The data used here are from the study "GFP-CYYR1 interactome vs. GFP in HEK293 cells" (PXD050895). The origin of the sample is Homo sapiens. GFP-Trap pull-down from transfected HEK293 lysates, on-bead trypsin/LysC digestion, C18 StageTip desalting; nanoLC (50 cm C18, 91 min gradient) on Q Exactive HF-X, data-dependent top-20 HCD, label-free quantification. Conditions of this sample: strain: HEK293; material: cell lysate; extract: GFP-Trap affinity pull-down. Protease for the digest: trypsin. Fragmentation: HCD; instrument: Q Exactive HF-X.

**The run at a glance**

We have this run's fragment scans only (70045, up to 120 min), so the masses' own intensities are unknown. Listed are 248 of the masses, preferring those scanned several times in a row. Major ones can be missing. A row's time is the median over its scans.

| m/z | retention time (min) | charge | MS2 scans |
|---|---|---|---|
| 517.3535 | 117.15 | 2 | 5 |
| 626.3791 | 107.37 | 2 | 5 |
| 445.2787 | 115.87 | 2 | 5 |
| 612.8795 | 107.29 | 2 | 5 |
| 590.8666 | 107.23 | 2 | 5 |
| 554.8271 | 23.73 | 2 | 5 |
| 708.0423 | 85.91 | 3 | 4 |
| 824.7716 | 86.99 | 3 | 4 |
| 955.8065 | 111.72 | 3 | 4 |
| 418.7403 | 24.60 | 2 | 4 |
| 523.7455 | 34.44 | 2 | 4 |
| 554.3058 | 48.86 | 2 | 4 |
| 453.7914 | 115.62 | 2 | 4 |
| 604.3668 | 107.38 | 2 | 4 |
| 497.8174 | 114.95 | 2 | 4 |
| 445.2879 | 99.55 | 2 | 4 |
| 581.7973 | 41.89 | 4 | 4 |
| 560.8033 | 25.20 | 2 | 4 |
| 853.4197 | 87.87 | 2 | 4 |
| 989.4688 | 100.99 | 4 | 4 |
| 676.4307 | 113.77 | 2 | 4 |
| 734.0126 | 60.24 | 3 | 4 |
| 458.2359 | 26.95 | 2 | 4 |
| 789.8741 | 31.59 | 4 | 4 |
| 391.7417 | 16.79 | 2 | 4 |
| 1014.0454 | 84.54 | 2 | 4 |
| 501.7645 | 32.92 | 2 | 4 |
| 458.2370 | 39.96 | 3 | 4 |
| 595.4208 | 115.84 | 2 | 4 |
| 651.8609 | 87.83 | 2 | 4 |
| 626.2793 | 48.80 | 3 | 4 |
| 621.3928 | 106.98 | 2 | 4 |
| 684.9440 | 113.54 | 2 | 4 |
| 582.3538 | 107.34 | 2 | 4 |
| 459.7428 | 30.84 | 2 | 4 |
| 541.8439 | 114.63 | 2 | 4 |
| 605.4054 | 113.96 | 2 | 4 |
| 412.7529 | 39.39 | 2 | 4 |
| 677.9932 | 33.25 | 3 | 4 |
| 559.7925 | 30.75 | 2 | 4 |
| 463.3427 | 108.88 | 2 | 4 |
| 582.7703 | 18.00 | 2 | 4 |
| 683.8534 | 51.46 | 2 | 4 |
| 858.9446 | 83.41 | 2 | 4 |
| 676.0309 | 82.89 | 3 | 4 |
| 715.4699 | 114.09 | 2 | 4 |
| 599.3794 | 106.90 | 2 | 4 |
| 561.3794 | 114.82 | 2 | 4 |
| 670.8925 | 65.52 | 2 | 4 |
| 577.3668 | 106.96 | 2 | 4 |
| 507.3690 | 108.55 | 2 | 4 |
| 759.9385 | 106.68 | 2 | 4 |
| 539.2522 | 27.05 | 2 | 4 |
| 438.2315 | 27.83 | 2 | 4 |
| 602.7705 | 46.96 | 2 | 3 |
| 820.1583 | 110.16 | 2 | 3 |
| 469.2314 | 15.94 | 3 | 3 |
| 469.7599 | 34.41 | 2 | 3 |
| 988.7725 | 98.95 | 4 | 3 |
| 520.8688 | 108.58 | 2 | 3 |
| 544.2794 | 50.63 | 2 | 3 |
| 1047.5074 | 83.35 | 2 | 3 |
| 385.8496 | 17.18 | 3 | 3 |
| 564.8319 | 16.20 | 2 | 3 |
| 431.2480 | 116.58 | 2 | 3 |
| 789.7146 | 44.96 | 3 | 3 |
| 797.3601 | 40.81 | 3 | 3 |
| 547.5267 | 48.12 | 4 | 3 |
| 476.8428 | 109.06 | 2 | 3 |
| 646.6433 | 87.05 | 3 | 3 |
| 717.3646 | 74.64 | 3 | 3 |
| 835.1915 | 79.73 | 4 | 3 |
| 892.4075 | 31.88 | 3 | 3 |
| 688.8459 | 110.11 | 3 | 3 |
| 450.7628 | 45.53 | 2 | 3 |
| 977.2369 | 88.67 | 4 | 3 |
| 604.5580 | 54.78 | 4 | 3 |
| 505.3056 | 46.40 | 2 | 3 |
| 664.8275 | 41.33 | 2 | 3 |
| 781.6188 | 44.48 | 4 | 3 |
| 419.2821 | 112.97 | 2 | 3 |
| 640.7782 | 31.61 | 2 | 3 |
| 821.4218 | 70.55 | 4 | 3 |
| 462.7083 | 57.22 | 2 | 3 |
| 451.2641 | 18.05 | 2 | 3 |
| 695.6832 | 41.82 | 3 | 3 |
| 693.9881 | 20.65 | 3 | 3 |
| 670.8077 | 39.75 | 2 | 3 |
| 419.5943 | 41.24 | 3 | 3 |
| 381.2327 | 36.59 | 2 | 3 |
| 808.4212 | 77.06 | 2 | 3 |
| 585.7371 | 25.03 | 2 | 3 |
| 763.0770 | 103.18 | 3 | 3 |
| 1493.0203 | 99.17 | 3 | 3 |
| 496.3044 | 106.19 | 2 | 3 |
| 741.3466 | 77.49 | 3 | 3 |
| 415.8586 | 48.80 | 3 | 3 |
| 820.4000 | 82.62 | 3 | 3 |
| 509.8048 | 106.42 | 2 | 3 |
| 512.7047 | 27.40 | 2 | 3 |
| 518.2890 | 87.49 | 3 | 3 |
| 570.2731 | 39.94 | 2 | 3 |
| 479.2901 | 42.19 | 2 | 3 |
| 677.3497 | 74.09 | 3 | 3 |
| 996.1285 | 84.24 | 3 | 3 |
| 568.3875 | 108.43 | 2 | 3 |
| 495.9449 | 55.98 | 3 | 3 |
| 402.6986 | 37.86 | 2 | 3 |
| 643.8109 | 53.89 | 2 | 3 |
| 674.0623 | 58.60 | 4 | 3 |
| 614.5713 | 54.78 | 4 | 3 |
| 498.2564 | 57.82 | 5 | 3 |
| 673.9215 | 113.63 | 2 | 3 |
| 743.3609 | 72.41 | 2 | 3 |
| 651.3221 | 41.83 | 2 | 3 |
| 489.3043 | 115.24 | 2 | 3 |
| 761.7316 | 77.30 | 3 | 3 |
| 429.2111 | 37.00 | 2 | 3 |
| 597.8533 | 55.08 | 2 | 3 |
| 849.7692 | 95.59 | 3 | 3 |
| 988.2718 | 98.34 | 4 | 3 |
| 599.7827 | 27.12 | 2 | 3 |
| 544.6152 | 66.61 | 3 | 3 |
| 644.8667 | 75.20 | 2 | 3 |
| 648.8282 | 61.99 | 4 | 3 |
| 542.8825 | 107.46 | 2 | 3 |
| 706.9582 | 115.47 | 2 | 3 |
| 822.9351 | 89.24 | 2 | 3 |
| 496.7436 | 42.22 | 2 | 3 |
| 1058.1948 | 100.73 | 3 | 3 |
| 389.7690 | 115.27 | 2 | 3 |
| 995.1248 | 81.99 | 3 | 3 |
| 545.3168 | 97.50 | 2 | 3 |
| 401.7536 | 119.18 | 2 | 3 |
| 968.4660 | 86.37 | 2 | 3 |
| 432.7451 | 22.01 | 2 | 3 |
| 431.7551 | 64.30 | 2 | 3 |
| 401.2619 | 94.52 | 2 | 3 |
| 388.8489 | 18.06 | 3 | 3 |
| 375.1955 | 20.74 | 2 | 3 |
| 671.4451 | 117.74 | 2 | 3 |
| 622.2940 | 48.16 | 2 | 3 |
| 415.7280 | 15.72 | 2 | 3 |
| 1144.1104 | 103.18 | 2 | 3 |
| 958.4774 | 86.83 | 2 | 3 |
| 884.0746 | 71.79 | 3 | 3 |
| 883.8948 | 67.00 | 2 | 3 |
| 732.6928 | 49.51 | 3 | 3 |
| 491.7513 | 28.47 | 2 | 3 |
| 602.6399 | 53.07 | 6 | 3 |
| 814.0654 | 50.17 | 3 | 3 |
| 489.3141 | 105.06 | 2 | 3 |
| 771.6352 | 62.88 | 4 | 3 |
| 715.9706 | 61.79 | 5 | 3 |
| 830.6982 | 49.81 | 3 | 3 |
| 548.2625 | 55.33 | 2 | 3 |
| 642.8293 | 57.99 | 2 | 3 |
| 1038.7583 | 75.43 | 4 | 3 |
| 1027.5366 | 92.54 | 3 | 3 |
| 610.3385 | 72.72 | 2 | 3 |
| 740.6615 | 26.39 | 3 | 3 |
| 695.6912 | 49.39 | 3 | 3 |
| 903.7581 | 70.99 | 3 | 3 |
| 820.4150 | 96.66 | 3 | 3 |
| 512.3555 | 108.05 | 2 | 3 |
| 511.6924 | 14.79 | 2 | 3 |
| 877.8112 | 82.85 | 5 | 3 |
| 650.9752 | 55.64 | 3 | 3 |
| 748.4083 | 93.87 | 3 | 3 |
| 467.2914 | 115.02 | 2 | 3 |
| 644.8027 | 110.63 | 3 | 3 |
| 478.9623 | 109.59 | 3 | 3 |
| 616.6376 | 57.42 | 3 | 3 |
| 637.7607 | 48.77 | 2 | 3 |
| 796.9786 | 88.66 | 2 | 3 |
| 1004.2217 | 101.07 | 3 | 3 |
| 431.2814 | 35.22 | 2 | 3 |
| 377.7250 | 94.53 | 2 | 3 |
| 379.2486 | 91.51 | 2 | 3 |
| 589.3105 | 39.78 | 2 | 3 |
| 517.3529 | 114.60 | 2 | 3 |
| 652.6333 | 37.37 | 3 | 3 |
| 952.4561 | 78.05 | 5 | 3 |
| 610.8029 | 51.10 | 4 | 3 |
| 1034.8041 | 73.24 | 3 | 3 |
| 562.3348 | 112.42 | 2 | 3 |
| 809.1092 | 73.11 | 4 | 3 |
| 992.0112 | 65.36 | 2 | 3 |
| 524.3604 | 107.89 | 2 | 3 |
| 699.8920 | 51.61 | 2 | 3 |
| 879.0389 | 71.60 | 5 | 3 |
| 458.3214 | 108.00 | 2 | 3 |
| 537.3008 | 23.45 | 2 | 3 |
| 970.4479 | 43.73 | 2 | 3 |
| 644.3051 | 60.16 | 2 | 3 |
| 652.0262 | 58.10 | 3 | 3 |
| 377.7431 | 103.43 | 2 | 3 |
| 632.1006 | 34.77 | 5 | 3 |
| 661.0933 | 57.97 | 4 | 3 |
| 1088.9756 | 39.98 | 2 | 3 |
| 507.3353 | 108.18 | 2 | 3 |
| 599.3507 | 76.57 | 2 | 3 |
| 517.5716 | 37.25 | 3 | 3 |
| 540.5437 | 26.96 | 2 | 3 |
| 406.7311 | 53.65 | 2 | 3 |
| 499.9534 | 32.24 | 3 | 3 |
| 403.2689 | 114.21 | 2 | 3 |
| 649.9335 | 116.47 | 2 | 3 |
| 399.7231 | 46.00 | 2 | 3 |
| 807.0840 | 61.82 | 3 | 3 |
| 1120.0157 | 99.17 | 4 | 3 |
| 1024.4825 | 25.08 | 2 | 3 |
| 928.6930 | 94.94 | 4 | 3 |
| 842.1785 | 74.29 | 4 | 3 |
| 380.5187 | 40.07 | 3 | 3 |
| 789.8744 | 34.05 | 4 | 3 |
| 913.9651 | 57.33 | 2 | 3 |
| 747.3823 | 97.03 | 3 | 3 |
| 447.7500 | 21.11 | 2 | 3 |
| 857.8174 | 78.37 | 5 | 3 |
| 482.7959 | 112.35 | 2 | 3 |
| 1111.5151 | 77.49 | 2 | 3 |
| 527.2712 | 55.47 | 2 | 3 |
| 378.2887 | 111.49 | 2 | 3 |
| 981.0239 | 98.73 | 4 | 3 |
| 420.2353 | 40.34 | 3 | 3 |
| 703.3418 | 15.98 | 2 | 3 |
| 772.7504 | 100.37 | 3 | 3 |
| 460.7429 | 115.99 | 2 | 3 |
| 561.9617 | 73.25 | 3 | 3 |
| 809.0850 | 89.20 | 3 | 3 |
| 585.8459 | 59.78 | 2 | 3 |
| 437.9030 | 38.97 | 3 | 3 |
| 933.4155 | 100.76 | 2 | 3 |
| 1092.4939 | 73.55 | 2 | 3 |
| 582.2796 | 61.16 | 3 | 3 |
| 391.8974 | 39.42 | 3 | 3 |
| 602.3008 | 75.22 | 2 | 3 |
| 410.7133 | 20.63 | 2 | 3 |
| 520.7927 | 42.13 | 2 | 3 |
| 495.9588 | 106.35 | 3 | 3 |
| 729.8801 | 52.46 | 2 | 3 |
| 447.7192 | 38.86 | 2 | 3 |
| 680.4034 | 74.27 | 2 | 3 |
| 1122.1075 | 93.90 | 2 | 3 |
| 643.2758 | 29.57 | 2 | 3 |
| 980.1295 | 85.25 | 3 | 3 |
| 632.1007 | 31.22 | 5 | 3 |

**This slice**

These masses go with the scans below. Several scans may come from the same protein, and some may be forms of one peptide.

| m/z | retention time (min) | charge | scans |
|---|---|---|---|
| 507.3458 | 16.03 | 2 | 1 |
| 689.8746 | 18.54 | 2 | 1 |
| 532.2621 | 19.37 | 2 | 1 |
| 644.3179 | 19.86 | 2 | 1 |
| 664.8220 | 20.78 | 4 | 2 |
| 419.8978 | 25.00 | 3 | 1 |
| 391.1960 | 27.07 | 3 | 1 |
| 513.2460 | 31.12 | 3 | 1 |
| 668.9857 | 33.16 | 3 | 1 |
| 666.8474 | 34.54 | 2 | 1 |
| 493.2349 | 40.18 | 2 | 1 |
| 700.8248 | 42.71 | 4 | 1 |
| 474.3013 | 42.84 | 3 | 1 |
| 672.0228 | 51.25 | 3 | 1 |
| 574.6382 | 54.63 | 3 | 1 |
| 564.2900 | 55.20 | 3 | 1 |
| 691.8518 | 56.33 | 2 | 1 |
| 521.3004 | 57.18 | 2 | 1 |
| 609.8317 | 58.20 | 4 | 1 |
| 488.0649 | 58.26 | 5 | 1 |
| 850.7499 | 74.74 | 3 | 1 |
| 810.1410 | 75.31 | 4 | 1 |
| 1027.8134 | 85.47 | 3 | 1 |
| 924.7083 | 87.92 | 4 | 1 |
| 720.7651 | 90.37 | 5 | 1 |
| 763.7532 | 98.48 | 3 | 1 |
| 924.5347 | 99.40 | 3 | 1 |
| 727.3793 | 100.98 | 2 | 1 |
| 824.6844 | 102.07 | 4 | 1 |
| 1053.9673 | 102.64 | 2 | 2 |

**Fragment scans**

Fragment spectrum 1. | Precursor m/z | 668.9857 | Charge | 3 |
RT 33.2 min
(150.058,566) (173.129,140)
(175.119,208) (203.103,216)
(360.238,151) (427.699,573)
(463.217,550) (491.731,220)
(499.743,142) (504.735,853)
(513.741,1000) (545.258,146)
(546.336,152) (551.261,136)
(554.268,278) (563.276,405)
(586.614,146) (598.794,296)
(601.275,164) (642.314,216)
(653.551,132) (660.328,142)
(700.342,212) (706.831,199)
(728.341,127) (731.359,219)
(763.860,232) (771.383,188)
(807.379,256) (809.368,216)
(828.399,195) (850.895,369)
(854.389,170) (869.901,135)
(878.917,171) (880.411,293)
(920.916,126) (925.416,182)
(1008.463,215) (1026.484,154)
Fragment assignments: 150.058 is y1, 427.699 is b8++, 463.217 is b9++, 504.735 is b10-H2O++, 513.741 is b10++, 554.268 is b11-H2O++, 563.276 is b11++, 598.794 is b12++, 642.314 is b13++, 706.831 is b14++, 809.368 is y7, 854.389 is b8, 869.901 is b17-H2O++, 878.917 is b17++, 880.411 is y8, 1008.463 is b10-H2O, 1026.484 is b10
Peptide call: HYRGPAGDATVASEKESVM
Estimated confidence: high, 99%
Protein: Neutral amino acid transporter B(0) (SLC1A5, Q15758)

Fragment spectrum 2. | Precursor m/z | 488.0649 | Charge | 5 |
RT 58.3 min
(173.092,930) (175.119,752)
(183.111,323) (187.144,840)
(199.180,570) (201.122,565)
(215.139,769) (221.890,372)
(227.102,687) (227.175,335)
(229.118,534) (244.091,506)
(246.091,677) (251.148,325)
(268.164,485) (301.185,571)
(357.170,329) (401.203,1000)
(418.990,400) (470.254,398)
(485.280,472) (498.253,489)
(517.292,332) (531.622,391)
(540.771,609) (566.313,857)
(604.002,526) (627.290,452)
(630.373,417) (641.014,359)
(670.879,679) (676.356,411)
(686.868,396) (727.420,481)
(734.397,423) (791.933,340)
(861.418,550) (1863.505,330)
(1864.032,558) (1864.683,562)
Fragment assignments: 173.092 is b2, 268.164 is b3-H2O, 401.203 is b4, 485.280 is y13+++, 498.253 is b5, 566.313 is y15+++, 604.002 is y16+++, 627.290 is b6, 670.879 is y12++, 727.420 is y13++, 734.397 is y6, 791.933 is y14++
Peptide call: ATIDPELNEIHVLSGLSKDKEK
Estimated confidence: fairly high, 90%
Protein: Muskelin (MKLN1, Q9UL63)

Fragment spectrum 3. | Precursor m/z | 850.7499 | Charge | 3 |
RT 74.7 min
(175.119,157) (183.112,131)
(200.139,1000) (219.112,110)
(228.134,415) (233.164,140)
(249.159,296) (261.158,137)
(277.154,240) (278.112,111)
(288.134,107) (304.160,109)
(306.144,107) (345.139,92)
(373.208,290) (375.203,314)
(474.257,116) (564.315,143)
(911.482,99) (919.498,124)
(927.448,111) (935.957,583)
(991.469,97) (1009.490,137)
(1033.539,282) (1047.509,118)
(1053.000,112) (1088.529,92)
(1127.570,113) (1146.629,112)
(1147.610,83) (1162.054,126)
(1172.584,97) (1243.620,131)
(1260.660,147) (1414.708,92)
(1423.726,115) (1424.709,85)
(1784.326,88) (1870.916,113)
Fragment assignments: 200.139 is a2, 219.112 is int FA, 228.134 is b2, 233.164 is int LF-CO, 261.158 is int LF, 278.112 is int NY, 288.134 is int FAS-H2O, 306.144 is int FAS, 373.208 is y3, 375.203 is b3, 474.257 is y4, 927.448 is y16-NH3++, 935.957 is y16++, 1009.490 is y17++, 1053.000 is y18++, 1088.529 is y19++, 1127.570 is y9, 1162.054 is y20++, 1414.708 is y12, 1870.916 is y16
Peptide call: NLFASFPTEESSINYTFKTPEK
Estimated confidence: fairly high, 90%
Protein: E3 SUMO-protein ligase RanBP2 (RANBP2, P49792)

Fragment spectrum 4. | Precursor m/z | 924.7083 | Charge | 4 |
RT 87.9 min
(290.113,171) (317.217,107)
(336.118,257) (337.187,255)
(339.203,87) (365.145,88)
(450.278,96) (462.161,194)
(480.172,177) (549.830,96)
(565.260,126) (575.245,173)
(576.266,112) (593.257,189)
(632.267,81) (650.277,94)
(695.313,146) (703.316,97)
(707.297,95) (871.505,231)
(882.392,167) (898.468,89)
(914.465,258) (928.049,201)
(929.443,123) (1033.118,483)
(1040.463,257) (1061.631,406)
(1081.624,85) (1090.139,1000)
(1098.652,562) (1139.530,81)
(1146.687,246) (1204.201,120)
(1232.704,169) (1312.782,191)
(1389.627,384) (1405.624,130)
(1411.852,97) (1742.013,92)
Fragment assignments: 882.392 is y8, 1040.463 is y10, 1139.530 is y11
Peptide call: SAFQEEDFPALVSSVPKPGTAPTSLVSAWNSSSSSK
Estimated confidence: low, 60%
Protein: E3 ubiquitin-protein ligase ZNF598 (ZNF598, Q86UK7), if the peptide is right

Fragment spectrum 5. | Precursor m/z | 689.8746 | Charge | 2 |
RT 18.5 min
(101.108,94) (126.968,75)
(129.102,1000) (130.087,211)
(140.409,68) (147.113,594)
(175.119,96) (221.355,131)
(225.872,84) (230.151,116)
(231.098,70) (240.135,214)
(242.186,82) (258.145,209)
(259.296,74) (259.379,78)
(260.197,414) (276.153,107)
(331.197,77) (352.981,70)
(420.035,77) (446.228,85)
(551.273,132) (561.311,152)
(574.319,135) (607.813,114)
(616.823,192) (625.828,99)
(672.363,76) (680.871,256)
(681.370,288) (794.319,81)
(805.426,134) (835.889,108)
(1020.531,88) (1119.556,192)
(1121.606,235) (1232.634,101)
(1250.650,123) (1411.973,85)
Fragment assignments: 101.108 is a1, 129.102 is y1-H2O, 130.087 is y1-NH3, 147.113 is y1, 230.151 is a2, 231.098 is int ET, 240.135 is b2-H2O, 242.186 is y2-H2O, 258.145 is b2, 260.197 is y2, 331.197 is a3, 446.228 is b4, 551.273 is b10-H2O++, 561.311 is y10++, 574.319 is b5, 607.813 is b11-H2O++, 616.823 is b11++, 625.828 is y11++, 680.871 is precursor-H2O++, 681.370 is precursor-H2O++ iso1, 805.426 is y7, 1119.556 is b10, 1121.606 is y10, 1232.634 is b11, 1250.650 is y11
Peptide call: KETSKDTETVLK
Estimated confidence: high, 99%
Protein: ADP-ribosylation factor GTPase-activating protein 3 (ARFGAP3, Q9NP61)

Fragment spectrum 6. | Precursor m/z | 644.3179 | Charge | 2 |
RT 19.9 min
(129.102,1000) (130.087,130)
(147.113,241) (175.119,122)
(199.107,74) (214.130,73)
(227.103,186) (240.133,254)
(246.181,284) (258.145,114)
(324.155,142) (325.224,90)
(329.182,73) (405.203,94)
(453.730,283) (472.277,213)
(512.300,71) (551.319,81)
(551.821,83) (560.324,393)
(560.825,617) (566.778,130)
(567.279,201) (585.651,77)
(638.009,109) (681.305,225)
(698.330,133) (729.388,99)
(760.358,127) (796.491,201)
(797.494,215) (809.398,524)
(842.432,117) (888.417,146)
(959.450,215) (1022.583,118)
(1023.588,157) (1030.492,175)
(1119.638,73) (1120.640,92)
Fragment assignments: 175.119 is y1, 240.133 is b3-H2O, 258.145 is b3, 329.182 is b4, 760.358 is y6, 888.417 is y7, 959.450 is y8, 1030.492 is y9
Peptide call: ASVAAQQQEEAR
Estimated confidence: fairly high, 90%
Protein: E3 ubiquitin-protein ligase ZNF598 (ZNF598, Q86UK7)
Probably co-isolated: GRHNSEKPPEPVKPEVK (3+), giving 147.113 is y1, 214.130 is b2, 246.181 is y2, 472.277 is y4, 681.305 is b6, 796.491 is y7, 809.398 is b7, 1022.583 is y9, 1119.638 is y10

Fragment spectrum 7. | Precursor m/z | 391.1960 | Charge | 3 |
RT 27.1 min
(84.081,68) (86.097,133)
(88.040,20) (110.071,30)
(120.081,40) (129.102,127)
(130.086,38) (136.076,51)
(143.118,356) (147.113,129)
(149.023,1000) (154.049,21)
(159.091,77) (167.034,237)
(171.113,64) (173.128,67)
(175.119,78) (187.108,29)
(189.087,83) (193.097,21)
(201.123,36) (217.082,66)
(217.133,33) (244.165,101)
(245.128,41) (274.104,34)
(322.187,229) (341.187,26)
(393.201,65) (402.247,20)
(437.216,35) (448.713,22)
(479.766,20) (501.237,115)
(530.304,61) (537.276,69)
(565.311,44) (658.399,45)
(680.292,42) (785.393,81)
Fragment assignments: 84.081 is K-NH3 immonium, 88.040 is D immonium, 120.081 is F immonium, 136.076 is Y immonium, 143.118 is a2, 171.113 is b2, 175.119 is y1, 274.104 is int SEG, 322.187 is y2, 393.201 is y6++, 437.216 is y3, 448.713 is y7-H2O++, 501.237 is y8++, 565.311 is y4, 785.393 is y6
Peptide call: AVSEGYKDFR
Estimated confidence: high, 99%
Protein: Cytidine deaminase (CDA, P32320)

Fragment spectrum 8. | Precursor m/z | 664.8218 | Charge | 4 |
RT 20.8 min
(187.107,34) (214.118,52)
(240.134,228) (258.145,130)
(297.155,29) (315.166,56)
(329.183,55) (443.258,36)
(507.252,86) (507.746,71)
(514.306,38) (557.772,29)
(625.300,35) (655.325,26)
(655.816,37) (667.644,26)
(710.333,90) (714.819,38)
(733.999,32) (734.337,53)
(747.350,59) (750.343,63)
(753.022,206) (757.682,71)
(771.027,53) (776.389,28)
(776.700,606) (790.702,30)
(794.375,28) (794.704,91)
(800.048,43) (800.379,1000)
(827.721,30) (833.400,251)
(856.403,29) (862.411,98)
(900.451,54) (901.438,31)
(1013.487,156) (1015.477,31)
Fragment assignments: 187.107 is int SV, 240.134 is b3-H2O, 258.145 is b3, 329.183 is b4, 514.306 is y5, 625.300 is y22++++, 667.644 is y17+++, 710.333 is y18+++, 733.999 is b20+++, 734.337 is b20+++ iso1, 753.022 is y19+++, 776.700 is y20+++, 800.379 is y21+++, 833.400 is y22+++, 862.411 is y23+++, 900.451 is y8, 1015.477 is y9
Peptide call: ASVAAQQQEEARRSEDQEEGGRPK
Estimated confidence: fairly high, 90%
Protein: E3 ubiquitin-protein ligase ZNF598 (ZNF598, Q86UK7)
Probably co-isolated: AAATPESQEPQAK (2+), giving 214.118 is b3, 315.166 is b4, 443.258 is y4, 1013.487 is y9

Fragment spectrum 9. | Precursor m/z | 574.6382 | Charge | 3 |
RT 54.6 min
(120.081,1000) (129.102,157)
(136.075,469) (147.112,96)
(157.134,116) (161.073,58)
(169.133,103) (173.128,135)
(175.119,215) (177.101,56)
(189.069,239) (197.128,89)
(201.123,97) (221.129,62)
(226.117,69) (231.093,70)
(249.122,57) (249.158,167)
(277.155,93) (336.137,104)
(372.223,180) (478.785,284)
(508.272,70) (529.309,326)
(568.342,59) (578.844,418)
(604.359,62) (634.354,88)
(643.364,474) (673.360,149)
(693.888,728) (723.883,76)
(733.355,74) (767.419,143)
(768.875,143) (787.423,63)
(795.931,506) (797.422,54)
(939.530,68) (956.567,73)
Fragment assignments: 120.081 is F immonium, 161.073 is a2, 169.133 is int PV-CO, 173.128 is int VT-CO, 175.119 is y1, 189.069 is b2, 197.128 is int PV, 201.123 is int VT, 221.129 is int FT-CO, 249.122 is int FT, 336.137 is b3, 478.785 is y9++, 529.309 is y10++, 578.844 is y11++, 634.354 is y12-H2O++, 643.364 is y12++, 693.888 is y13++, 767.419 is y14++, 787.423 is y15-NH3++, 795.931 is y15++, 939.530 is y9-NH3, 956.567 is y9
Peptide call: MGFTEVTPVTGASLRR
Estimated confidence: high, 99%
Protein: Double-stranded RNA-specific adenosine deaminase (ADAR, P55265)

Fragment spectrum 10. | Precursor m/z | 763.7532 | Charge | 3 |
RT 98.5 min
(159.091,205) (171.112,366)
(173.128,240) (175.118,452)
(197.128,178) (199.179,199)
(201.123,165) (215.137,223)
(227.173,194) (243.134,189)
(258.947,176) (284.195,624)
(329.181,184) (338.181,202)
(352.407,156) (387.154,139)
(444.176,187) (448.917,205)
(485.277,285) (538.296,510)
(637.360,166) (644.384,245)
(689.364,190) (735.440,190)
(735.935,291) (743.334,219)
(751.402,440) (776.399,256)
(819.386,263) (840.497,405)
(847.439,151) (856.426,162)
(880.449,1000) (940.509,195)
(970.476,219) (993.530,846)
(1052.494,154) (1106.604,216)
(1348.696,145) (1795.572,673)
Fragment assignments: 171.112 is b2, 173.128 is int SI-CO, 175.118 is y1, 197.128 is int LT-H2O, 199.179 is int II-CO, 201.123 is int SI, 215.137 is int LT, 227.173 is int II, 243.134 is int IE, 284.195 is b3, 329.181 is int NLT, 338.181 is y2, 538.296 is y4, 637.360 is y5, 751.402 is y6, 880.449 is y7, 993.530 is y8, 1106.604 is y9, 1348.696 is y11
Peptide call: GIILTDNLTNQLIENVSIYR
Estimated confidence: high, 99%
Protein: Low density lipoprotein receptor adapter protein 1 (LDLRAP1, Q5SW96)

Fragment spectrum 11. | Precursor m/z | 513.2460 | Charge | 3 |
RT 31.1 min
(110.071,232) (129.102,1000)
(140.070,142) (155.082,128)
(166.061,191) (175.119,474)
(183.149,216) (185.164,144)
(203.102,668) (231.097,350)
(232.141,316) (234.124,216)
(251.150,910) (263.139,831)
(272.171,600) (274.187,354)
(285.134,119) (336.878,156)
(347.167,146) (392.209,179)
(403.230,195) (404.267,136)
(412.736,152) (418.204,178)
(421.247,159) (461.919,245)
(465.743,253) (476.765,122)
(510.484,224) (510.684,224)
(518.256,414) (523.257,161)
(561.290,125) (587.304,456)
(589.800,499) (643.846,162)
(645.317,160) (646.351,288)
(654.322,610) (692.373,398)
Fragment assignments: 175.119 is y1, 203.102 is a2, 231.097 is b2, 232.141 is y2, 347.167 is y3, 561.290 is y10++, 589.800 is y11++, 645.317 is y12-H2O++, 654.322 is y12++
Peptide call: TEEGPTLSYGRDGR
Estimated confidence: fairly high, 90%
Protein: Matrin-3 (MATR3, P43243)

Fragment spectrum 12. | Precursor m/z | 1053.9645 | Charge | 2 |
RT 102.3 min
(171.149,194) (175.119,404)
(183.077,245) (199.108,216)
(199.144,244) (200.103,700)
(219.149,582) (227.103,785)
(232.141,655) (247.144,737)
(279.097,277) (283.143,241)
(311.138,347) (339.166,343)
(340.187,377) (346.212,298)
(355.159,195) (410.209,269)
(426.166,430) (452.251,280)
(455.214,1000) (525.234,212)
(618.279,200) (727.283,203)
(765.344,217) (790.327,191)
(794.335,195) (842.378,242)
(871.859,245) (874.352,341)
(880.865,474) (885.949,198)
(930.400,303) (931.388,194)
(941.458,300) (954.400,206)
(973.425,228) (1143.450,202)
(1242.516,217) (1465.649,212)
Fragment assignments: no ion series assigned
Peptide call: no peptide assigned

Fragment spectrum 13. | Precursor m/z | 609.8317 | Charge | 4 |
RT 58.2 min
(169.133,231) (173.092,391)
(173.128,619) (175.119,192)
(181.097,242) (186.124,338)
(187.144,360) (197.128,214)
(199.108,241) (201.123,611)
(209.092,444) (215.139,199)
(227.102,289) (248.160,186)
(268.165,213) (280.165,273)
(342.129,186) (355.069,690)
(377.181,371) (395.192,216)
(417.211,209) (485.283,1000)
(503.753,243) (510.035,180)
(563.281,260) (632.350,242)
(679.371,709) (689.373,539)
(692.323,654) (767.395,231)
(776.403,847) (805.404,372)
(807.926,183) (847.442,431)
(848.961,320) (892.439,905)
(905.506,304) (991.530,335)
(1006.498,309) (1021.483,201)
Fragment assignments: 173.092 is b2, 268.165 is b3-H2O, 342.129 is int DPE, 485.283 is y13+++, 679.371 is y18+++, 848.961 is y15++, 905.506 is y16++
Peptide call: ATIDPELNEIHVLSGLSKDKEK
Estimated confidence: fairly high, 90%
Protein: Muskelin (MKLN1, Q9UL63)
Probably co-isolated: EPVSLEEWTK (2+), giving 227.102 is b2, 248.160 is y2, 563.281 is y4, 692.323 is y5, 805.404 is y6, 892.439 is y7

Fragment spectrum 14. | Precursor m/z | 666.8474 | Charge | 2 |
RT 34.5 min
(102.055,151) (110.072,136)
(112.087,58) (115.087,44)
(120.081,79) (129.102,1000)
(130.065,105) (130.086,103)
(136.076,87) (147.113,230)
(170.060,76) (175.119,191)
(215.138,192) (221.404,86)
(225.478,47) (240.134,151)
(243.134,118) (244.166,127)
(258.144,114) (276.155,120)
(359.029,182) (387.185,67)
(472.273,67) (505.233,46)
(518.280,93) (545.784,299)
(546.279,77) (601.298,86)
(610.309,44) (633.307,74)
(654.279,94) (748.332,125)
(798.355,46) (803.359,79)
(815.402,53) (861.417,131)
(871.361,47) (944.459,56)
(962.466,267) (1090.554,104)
Fragment assignments: 102.055 is E immonium, 129.102 is y1-H2O, 130.086 is y1-NH3, 147.113 is y1, 215.138 is a2, 243.134 is b2, 258.144 is y2-H2O, 276.155 is y2, 387.185 is y3-H2O, 472.273 is b4, 518.280 is y4, 545.784 is y9++, 601.298 is y10-H2O++, 610.309 is y10++, 633.307 is y5, 748.332 is y6, 815.402 is b7, 861.417 is y7, 944.459 is y8-H2O, 962.466 is y8, 1090.554 is y9
Peptide call: LEKTIDDLEEK
Estimated confidence: high, 99%
Protein: Tropomyosin alpha-4 chain (TPM4, P67936)

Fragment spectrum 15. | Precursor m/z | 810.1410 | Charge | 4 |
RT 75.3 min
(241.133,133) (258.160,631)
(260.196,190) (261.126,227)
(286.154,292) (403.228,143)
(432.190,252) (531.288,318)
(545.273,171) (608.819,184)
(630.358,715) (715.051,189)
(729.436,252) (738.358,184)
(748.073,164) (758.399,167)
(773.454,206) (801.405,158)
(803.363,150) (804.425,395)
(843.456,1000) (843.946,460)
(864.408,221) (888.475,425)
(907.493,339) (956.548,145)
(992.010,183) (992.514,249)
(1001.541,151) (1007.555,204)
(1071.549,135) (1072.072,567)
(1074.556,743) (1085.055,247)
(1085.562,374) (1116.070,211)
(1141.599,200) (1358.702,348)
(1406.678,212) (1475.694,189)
Fragment assignments: 286.154 is y4-NH3++, 432.190 is b3-NH3, 803.363 is b6, 1406.678 is y11, 1475.694 is b25++
Peptide call: YERQPEYLDATGGTLHPYQMEGLNWLR
Estimated confidence: low, 60%
Protein: Chromodomain-helicase-DNA-binding protein 4 (CHD4, Q14839), if the peptide is right

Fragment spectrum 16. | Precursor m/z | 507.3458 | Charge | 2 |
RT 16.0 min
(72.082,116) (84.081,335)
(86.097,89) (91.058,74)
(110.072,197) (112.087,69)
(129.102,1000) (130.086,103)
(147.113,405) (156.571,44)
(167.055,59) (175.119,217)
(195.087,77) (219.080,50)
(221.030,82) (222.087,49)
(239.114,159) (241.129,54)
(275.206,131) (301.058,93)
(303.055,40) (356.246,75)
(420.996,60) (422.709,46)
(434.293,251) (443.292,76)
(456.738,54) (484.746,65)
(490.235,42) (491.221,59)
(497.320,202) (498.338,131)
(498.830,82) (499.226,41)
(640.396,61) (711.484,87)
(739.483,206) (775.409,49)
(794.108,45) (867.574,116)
Fragment assignments: no ion series assigned
Peptide call: no peptide assigned

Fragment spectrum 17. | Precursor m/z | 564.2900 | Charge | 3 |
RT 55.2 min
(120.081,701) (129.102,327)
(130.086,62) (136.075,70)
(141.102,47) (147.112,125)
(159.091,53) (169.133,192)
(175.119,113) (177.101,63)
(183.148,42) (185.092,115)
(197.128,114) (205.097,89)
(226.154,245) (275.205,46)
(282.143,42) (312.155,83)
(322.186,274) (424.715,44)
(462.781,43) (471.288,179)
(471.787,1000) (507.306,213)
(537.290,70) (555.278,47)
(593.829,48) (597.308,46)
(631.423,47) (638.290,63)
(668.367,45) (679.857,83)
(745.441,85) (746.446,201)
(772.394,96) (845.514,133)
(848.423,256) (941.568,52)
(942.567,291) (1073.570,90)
Fragment assignments: 120.081 is F immonium, 175.119 is y1, 177.101 is a2, 205.097 is b2, 322.186 is y2, 424.715 is y7++, 537.290 is y9++, 593.829 is y10++, 638.290 is y5, 679.857 is y12++, 772.394 is y14++, 848.423 is y7, 1073.570 is y9
Peptide call: FGQGDLPKPINSDFR
Estimated confidence: high, 99%
Protein: E3 SUMO-protein ligase RanBP2 (RANBP2, P49792)

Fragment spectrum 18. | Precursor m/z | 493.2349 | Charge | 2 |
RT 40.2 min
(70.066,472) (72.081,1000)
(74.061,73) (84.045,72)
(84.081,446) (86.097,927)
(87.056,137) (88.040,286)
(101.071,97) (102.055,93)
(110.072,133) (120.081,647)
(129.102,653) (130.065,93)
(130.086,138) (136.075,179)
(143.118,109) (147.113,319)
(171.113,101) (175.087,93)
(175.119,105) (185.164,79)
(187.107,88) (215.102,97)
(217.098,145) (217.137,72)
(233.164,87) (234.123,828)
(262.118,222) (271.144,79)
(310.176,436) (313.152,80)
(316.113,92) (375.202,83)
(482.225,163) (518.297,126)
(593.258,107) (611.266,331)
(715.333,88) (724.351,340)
Fragment assignments: 84.045 is E-H2O immonium, 84.081 is K-NH3 immonium, 86.097 is L/I immonium, 87.056 is a1, 88.040 is D immonium, 102.055 is E immonium, 120.081 is F immonium, 129.102 is y1-H2O, 130.086 is y1-NH3, 136.075 is Y immonium, 147.113 is y1, 234.123 is a2, 262.118 is b2, 310.176 is y2, 375.202 is b3, 482.225 is y4, 593.258 is y5-H2O, 611.266 is y5, 724.351 is y6
Peptide call: NFIEGDYK
Estimated confidence: high, 99%
Protein: Endophilin-B1 (SH3GLB1, Q9Y371)

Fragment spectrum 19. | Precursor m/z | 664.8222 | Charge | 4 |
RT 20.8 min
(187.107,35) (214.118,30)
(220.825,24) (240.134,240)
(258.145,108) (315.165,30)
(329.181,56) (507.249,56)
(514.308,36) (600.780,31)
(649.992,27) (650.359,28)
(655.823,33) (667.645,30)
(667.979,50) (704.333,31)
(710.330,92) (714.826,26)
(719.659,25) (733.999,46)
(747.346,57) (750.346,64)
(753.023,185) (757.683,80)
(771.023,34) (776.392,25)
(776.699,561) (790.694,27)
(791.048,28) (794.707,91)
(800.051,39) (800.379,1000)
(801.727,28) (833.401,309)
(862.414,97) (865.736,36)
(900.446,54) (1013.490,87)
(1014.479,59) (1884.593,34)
Same precursor as scan 8 and at about the same time. Shared peaks include scan 8's y8, y17+++, y18+++, y19+++, y20+++, y21+++, y22+++ and y23+++.
Fragment assignments: 187.107 is int SV, 240.134 is b3-H2O, 258.145 is b3, 329.181 is b4, 514.308 is y5, 667.645 is y17+++, 667.979 is y17+++ iso1, 710.330 is y18+++, 733.999 is b20+++, 753.023 is y19+++, 776.699 is y20+++, 800.379 is y21+++, 833.401 is y22+++, 862.414 is y23+++, 900.446 is y8
Peptide call: ASVAAQQQEEARRSEDQEEGGRPK
Estimated confidence: fairly high, 90%
Protein: E3 ubiquitin-protein ligase ZNF598 (ZNF598, Q86UK7)

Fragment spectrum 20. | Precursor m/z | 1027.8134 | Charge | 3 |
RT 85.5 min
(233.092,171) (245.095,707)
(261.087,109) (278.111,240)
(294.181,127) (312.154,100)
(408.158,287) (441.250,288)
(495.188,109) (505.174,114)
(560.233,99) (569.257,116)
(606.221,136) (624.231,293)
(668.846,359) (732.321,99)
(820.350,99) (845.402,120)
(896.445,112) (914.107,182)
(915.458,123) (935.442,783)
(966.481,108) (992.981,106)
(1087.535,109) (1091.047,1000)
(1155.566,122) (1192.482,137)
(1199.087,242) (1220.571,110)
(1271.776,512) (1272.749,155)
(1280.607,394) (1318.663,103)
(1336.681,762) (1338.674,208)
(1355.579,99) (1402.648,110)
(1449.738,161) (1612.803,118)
Fragment assignments: 245.095 is int PM[Oxidation], 261.087 is b2-NH3, 278.111 is b2, 294.181 is y2, 312.154 is int PVD, 408.158 is int PM[Oxidation]Y, 441.250 is y3, 495.188 is int PM[Oxidation]YS, 505.174 is b4-NH3, 569.257 is int PVDQE, 624.231 is int PM[Oxidation]YSE, 668.846 is y11++, 732.321 is int PVDQEY, 935.442 is y23+++, 992.981 is y16++, 1091.047 is y18++, 1155.566 is y19++, 1199.087 is y20++, 1280.607 is y21++, 1318.663 is y11-H2O, 1336.681 is y11, 1402.648 is y23++
Peptide call: YNPM[Oxidation]YSEPVDQEYLPEELRGVDFFK
Estimated confidence: fairly high, 90%
Protein: ATPase WRNIP1 (WRNIP1, Q96S55)

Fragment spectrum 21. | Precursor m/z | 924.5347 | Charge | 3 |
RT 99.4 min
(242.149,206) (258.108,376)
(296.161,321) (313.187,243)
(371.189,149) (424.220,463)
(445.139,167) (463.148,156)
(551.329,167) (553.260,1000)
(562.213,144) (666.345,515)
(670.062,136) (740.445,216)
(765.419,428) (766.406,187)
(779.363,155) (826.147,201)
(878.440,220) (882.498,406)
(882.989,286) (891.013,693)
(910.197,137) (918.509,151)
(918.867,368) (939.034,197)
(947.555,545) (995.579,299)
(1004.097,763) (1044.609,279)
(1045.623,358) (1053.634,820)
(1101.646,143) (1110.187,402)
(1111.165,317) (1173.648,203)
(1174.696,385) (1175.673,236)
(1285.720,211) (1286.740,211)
Fragment assignments: 242.149 is int LQ, 258.108 is int QE, 296.161 is b3, 313.187 is int ALQ, 371.189 is int LQE, 424.220 is b4, 551.329 is y10++, 553.260 is b5, 666.345 is b6, 740.445 is y7, 765.419 is b7, 826.147 is y22+++, 882.498 is y16-NH3++, 891.013 is y16++, 918.867 is precursor-NH3+++, 939.034 is y17-NH3++, 947.555 is y17++, 995.579 is y18-NH3++, 1004.097 is y18++, 1053.634 is y19++, 1101.646 is y10, 1110.187 is y20++, 1174.696 is y21++, 1175.673 is b11, 1286.740 is y23-NH3++
Peptide call: [Gln->pyro-Glu]-QALQEIVILPSLRPELFTGLRAPAR
Estimated confidence: fairly high, 90%
Protein: Spastin (SPAST, Q9UBP0)

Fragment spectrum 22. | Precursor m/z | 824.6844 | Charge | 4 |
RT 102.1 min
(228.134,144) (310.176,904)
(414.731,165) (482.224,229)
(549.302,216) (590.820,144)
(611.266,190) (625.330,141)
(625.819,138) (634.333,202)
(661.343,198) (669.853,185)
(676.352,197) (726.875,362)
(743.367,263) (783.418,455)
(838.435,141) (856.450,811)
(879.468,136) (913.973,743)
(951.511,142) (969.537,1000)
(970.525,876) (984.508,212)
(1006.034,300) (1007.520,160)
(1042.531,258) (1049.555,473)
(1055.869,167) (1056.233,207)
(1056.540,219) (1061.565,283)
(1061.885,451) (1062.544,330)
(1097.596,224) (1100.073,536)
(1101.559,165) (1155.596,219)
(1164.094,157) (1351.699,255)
Compared with scan 18, the neutral mass is about 2310.25 Da heavier. Recurring here: scan 18's y2, y4 and y5.
Fragment assignments: 228.134 is int LN, 310.176 is y2, 482.224 is y4, 549.302 is b10++, 590.820 is b11-H2O++, 611.266 is y5, 634.333 is b12-H2O++, 669.853 is b13-H2O++, 676.352 is y11++, 726.875 is y12++, 743.367 is b7, 783.418 is y13++, 838.435 is b8-H2O, 856.450 is b8, 913.973 is y15++, 969.537 is b9, 970.525 is y16++, 1006.034 is y17++, 1049.555 is y18++, 1097.596 is b10, 1100.073 is y19++, 1155.596 is y20-NH3++, 1164.094 is y20++, 1351.699 is y11
Peptide call: IGTADRELIQTSALNFLTPLRNFIEGDYK
Estimated confidence: high, 99%
Protein: Endophilin-B1 (SH3GLB1, Q9Y371)

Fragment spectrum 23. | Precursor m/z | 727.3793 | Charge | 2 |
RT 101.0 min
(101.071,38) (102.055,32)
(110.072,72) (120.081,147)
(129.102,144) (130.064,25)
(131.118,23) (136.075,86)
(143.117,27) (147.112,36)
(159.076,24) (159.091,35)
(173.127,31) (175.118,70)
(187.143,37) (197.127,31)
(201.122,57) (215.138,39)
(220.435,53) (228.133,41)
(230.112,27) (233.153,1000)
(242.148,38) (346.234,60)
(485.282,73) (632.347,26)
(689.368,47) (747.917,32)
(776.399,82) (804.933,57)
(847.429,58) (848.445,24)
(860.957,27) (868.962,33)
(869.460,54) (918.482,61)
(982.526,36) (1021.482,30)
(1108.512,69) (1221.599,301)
Fragment assignments: no ion series assigned
Peptide call: unknown

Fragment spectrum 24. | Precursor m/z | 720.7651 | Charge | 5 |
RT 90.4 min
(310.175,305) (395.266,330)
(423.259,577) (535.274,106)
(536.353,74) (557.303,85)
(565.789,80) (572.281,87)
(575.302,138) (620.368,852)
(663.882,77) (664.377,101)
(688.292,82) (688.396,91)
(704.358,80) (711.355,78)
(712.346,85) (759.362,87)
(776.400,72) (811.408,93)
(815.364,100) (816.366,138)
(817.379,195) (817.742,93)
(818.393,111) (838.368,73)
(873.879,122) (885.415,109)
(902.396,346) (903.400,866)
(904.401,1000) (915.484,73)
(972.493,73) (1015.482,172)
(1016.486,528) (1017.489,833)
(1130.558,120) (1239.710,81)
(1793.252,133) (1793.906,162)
Fragment assignments: no ion series assigned
Peptide call: no confident match

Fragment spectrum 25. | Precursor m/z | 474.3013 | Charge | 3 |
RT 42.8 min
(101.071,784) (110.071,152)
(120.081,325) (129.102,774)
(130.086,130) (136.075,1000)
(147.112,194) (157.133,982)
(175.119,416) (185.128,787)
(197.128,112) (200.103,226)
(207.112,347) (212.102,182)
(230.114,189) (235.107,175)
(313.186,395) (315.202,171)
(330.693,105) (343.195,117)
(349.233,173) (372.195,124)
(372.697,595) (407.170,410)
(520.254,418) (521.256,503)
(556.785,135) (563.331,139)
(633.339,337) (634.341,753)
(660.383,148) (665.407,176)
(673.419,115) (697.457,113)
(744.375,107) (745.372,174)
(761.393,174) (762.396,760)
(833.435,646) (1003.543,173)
Fragment assignments: 101.071 is Q immonium, 129.102 is y1-H2O, 130.086 is y1-NH3, 147.112 is y1, 313.186 is b6++, 349.233 is y6++, 697.457 is y6
Peptide call: KDPGVKVPLVLQK
Estimated confidence: fairly high, 90%
Protein: Rho GTPase-activating protein 28 (ARHGAP28, Q9P2N2)

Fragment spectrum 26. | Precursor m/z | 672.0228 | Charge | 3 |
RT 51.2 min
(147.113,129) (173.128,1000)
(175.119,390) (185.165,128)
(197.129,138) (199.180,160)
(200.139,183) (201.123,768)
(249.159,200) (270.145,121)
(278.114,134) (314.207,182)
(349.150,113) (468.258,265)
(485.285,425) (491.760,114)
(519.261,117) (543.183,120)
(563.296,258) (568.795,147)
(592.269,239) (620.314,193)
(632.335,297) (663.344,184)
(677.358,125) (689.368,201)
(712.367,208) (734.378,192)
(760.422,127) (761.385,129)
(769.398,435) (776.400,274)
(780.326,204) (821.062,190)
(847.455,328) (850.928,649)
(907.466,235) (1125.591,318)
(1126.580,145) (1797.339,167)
Fragment assignments: 173.128 is a2, 175.119 is y1, 201.123 is b2, 278.114 is int YN, 314.207 is b3, 349.150 is int YNA, 485.285 is y4-H2O, 563.296 is y9++, 620.314 is y10++, 632.335 is y5, 712.367 is y12++, 760.422 is y6, 769.398 is y13++, 850.928 is y14++, 907.466 is y15++, 1125.591 is y9
Peptide call: SLIYNALNPMHKEISQR
Estimated confidence: high, 99%
Protein: Kelch-like protein 23 (KLHL23, Q8NBE8)

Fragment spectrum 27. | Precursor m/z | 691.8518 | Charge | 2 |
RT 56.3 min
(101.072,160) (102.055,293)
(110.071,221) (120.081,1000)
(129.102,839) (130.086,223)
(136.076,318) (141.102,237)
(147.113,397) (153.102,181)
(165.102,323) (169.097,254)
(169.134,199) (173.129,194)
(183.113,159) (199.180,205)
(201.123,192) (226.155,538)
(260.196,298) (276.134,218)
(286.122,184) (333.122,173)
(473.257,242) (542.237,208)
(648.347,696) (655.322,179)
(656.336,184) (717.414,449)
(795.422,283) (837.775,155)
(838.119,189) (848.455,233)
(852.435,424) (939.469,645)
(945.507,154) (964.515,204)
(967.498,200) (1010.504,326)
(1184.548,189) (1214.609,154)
Fragment assignments: 129.102 is y1-H2O, 130.086 is y1-NH3, 136.076 is Y immonium, 141.102 is a2, 147.113 is y1, 169.097 is b2, 656.336 is y13++, 964.515 is y10, 1214.609 is y12
Peptide call: APSYSGLSMVSGVK
Estimated confidence: fairly high, 90%
Protein: Spastin (SPAST, Q9UBP0)
Probably co-isolated: FQEHIIQAPKPVEAIKRPSPDEPMTNLELK (5+), giving 260.196 is y2, 276.134 is b2, 542.237 is b4, 655.322 is b5, 717.414 is y6, 848.455 is y7, 945.507 is y8, 967.498 is b8

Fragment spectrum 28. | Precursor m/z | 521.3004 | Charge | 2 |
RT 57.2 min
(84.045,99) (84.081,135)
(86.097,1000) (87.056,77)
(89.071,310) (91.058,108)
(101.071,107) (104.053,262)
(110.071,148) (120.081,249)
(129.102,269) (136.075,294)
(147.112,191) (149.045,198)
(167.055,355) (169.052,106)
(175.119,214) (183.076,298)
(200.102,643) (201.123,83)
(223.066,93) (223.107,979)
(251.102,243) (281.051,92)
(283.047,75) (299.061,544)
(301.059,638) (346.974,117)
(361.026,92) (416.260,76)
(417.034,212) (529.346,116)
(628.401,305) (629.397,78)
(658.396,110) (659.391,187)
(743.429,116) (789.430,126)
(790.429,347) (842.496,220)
Fragment assignments: 84.045 is Q-NH3 immonium, 84.081 is K-NH3 immonium, 86.097 is L/I immonium, 101.071 is Q immonium, 129.102 is y1-H2O, 147.112 is y1, 183.076 is b2-NH3, 200.102 is b2, 628.401 is y6, 743.429 is y7, 842.496 is y8
Peptide call: AQVDPLSALK
Estimated confidence: fairly high, 90%
Protein: Muskelin (MKLN1, Q9UL63)

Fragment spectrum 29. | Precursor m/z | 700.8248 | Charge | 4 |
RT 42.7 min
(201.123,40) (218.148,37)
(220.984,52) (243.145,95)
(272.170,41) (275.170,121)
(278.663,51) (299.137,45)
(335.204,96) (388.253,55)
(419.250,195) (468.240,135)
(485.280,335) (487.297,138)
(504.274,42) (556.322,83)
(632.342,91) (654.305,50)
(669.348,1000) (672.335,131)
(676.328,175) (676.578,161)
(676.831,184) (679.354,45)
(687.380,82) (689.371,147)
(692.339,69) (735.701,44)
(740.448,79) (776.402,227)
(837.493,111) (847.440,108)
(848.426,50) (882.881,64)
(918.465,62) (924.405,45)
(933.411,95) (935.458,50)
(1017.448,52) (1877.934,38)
Fragment assignments: no ion series assigned
Peptide call: unassigned

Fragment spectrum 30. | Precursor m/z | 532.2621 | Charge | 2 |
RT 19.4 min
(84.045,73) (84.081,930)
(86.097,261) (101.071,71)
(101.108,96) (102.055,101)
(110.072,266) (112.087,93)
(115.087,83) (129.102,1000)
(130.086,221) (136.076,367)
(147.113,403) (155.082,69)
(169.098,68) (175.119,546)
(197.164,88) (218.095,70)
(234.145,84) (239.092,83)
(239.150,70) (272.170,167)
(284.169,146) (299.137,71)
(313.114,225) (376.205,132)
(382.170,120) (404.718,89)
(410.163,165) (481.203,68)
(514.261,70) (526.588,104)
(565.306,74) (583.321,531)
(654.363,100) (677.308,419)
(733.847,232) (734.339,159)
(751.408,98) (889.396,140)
Fragment assignments: 84.045 is a1, 84.081 is K-NH3 immonium, 101.071 is Q immonium, 101.108 is K immonium, 110.072 is H immonium, 129.102 is y1-H2O, 130.086 is y1-NH3, 147.113 is y1, 284.169 is y2, 313.114 is b4, 376.205 is y7++, 382.170 is a5, 404.718 is y8++, 410.163 is b5, 481.203 is b6, 565.306 is y5-H2O, 583.321 is y5, 654.363 is y6, 751.408 is y7
Peptide call: [Gln->pyro-Glu]-QGSGPAPTTHK
Estimated confidence: high, 99%
Protein: Spastin (SPAST, Q9UBP0)

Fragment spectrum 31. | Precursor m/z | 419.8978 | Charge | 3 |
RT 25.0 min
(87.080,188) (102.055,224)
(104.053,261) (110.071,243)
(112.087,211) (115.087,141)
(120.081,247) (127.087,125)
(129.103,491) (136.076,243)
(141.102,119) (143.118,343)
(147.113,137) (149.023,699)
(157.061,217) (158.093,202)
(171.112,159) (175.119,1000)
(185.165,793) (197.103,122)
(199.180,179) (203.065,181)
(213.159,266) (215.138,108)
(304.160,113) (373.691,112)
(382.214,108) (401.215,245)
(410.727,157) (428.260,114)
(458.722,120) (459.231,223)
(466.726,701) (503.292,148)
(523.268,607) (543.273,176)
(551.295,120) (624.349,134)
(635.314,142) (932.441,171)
Fragment assignments: 102.055 is E immonium, 112.087 is R-NH3 immonium, 158.093 is y1-NH3, 175.119 is y1, 185.165 is a2, 213.159 is b2, 304.160 is y2, 373.691 is y6++, 466.726 is y8++, 503.292 is y4, 523.268 is y9++, 932.441 is y8
Peptide call: VLIGENEKAER
Estimated confidence: high, 99%
Protein: Double-stranded RNA-specific adenosine deaminase (ADAR, P55265)

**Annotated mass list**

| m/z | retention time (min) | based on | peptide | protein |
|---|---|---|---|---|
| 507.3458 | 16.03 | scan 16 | not assigned | - |
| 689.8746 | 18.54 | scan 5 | KETSKDTETVLK | ARFGAP3 |
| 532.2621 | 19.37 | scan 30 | [Gln->pyro-Glu]-QGSGPAPTTHK | SPAST |
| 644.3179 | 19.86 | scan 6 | ASVAAQQQEEAR | ZNF598 |
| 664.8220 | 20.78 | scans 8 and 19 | ASVAAQQQEEARRSEDQEEGGRPK | ZNF598 |
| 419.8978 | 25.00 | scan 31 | VLIGENEKAER | ADAR |
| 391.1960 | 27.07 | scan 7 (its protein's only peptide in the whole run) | AVSEGYKDFR | CDA (rests on one peptide) |
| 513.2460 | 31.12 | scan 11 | TEEGPTLSYGRDGR | MATR3 |
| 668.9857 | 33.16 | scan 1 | HYRGPAGDATVASEKESVM | SLC1A5 |
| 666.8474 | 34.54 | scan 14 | LEKTIDDLEEK | TPM4 |
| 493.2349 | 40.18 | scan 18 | NFIEGDYK | SH3GLB1 |
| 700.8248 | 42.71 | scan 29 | not assigned | - |
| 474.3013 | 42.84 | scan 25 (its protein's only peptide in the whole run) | KDPGVKVPLVLQK | ARHGAP28 (rests on one peptide) |
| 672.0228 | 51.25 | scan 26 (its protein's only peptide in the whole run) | SLIYNALNPMHKEISQR | KLHL23 (rests on one peptide) |
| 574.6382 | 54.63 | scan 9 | MGFTEVTPVTGASLRR | ADAR |
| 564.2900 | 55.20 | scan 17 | FGQGDLPKPINSDFR | RANBP2 |
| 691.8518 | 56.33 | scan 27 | APSYSGLSMVSGVK | SPAST |
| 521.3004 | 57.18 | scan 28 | AQVDPLSALK | MKLN1 |
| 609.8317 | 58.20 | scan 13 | ATIDPELNEIHVLSGLSKDKEK | MKLN1 |
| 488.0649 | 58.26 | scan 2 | ATIDPELNEIHVLSGLSKDKEK | MKLN1 |
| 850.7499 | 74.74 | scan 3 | NLFASFPTEESSINYTFKTPEK | RANBP2 |
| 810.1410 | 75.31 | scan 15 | YERQPEYLDATGGTLHPYQMEGLNWLR (uncertain) | CHD4, if the peptide is right |
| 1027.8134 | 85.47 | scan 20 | YNPM[Oxidation]YSEPVDQEYLPEELRGVDFFK | WRNIP1 |
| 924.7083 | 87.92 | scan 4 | SAFQEEDFPALVSSVPKPGTAPTSLVSAWNSSSSSK (uncertain) | ZNF598, if the peptide is right |
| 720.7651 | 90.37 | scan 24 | not assigned | - |
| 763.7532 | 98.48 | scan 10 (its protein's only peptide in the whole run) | GIILTDNLTNQLIENVSIYR | LDLRAP1 (rests on one peptide) |
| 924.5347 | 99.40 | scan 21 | [Gln->pyro-Glu]-QALQEIVILPSLRPELFTGLRAPAR | SPAST |
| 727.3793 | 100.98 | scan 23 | not assigned | - |
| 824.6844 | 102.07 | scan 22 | IGTADRELIQTSALNFLTPLRNFIEGDYK | SH3GLB1 |
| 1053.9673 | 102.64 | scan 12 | not assigned | - |

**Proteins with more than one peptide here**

- Scans 2, 13 and 28: 2 peptides of Muskelin (MKLN1, Q9UL63). These scans cover residues 518-539 and 648-657 of its 735 residues.
- Scans 3 and 17: 2 peptides of E3 SUMO-protein ligase RanBP2 (RANBP2, P49792). These scans cover residues 1459-1473 and 2595-2616 of its 3224 residues.
- Scans 6, 8 and 19: 2 peptides of E3 ubiquitin-protein ligase ZNF598 (ZNF598, Q86UK7). These scans cover residues 351-374 of its 904 residues. Scan 4 may belong here too.
- Scans 9 and 31: 2 peptides of Double-stranded RNA-specific adenosine deaminase (ADAR, P55265). These scans cover residues 791-817 of its 1226 residues.
- Scans 18 and 22: 2 peptides of Endophilin-B1 (SH3GLB1, Q9Y371). These scans cover residues 128-156 of its 365 residues.
- Scans 21, 27 and 30: 3 peptides of Spastin (SPAST, Q9UBP0). These scans cover residues 266-290 and 352-376 of its 616 residues.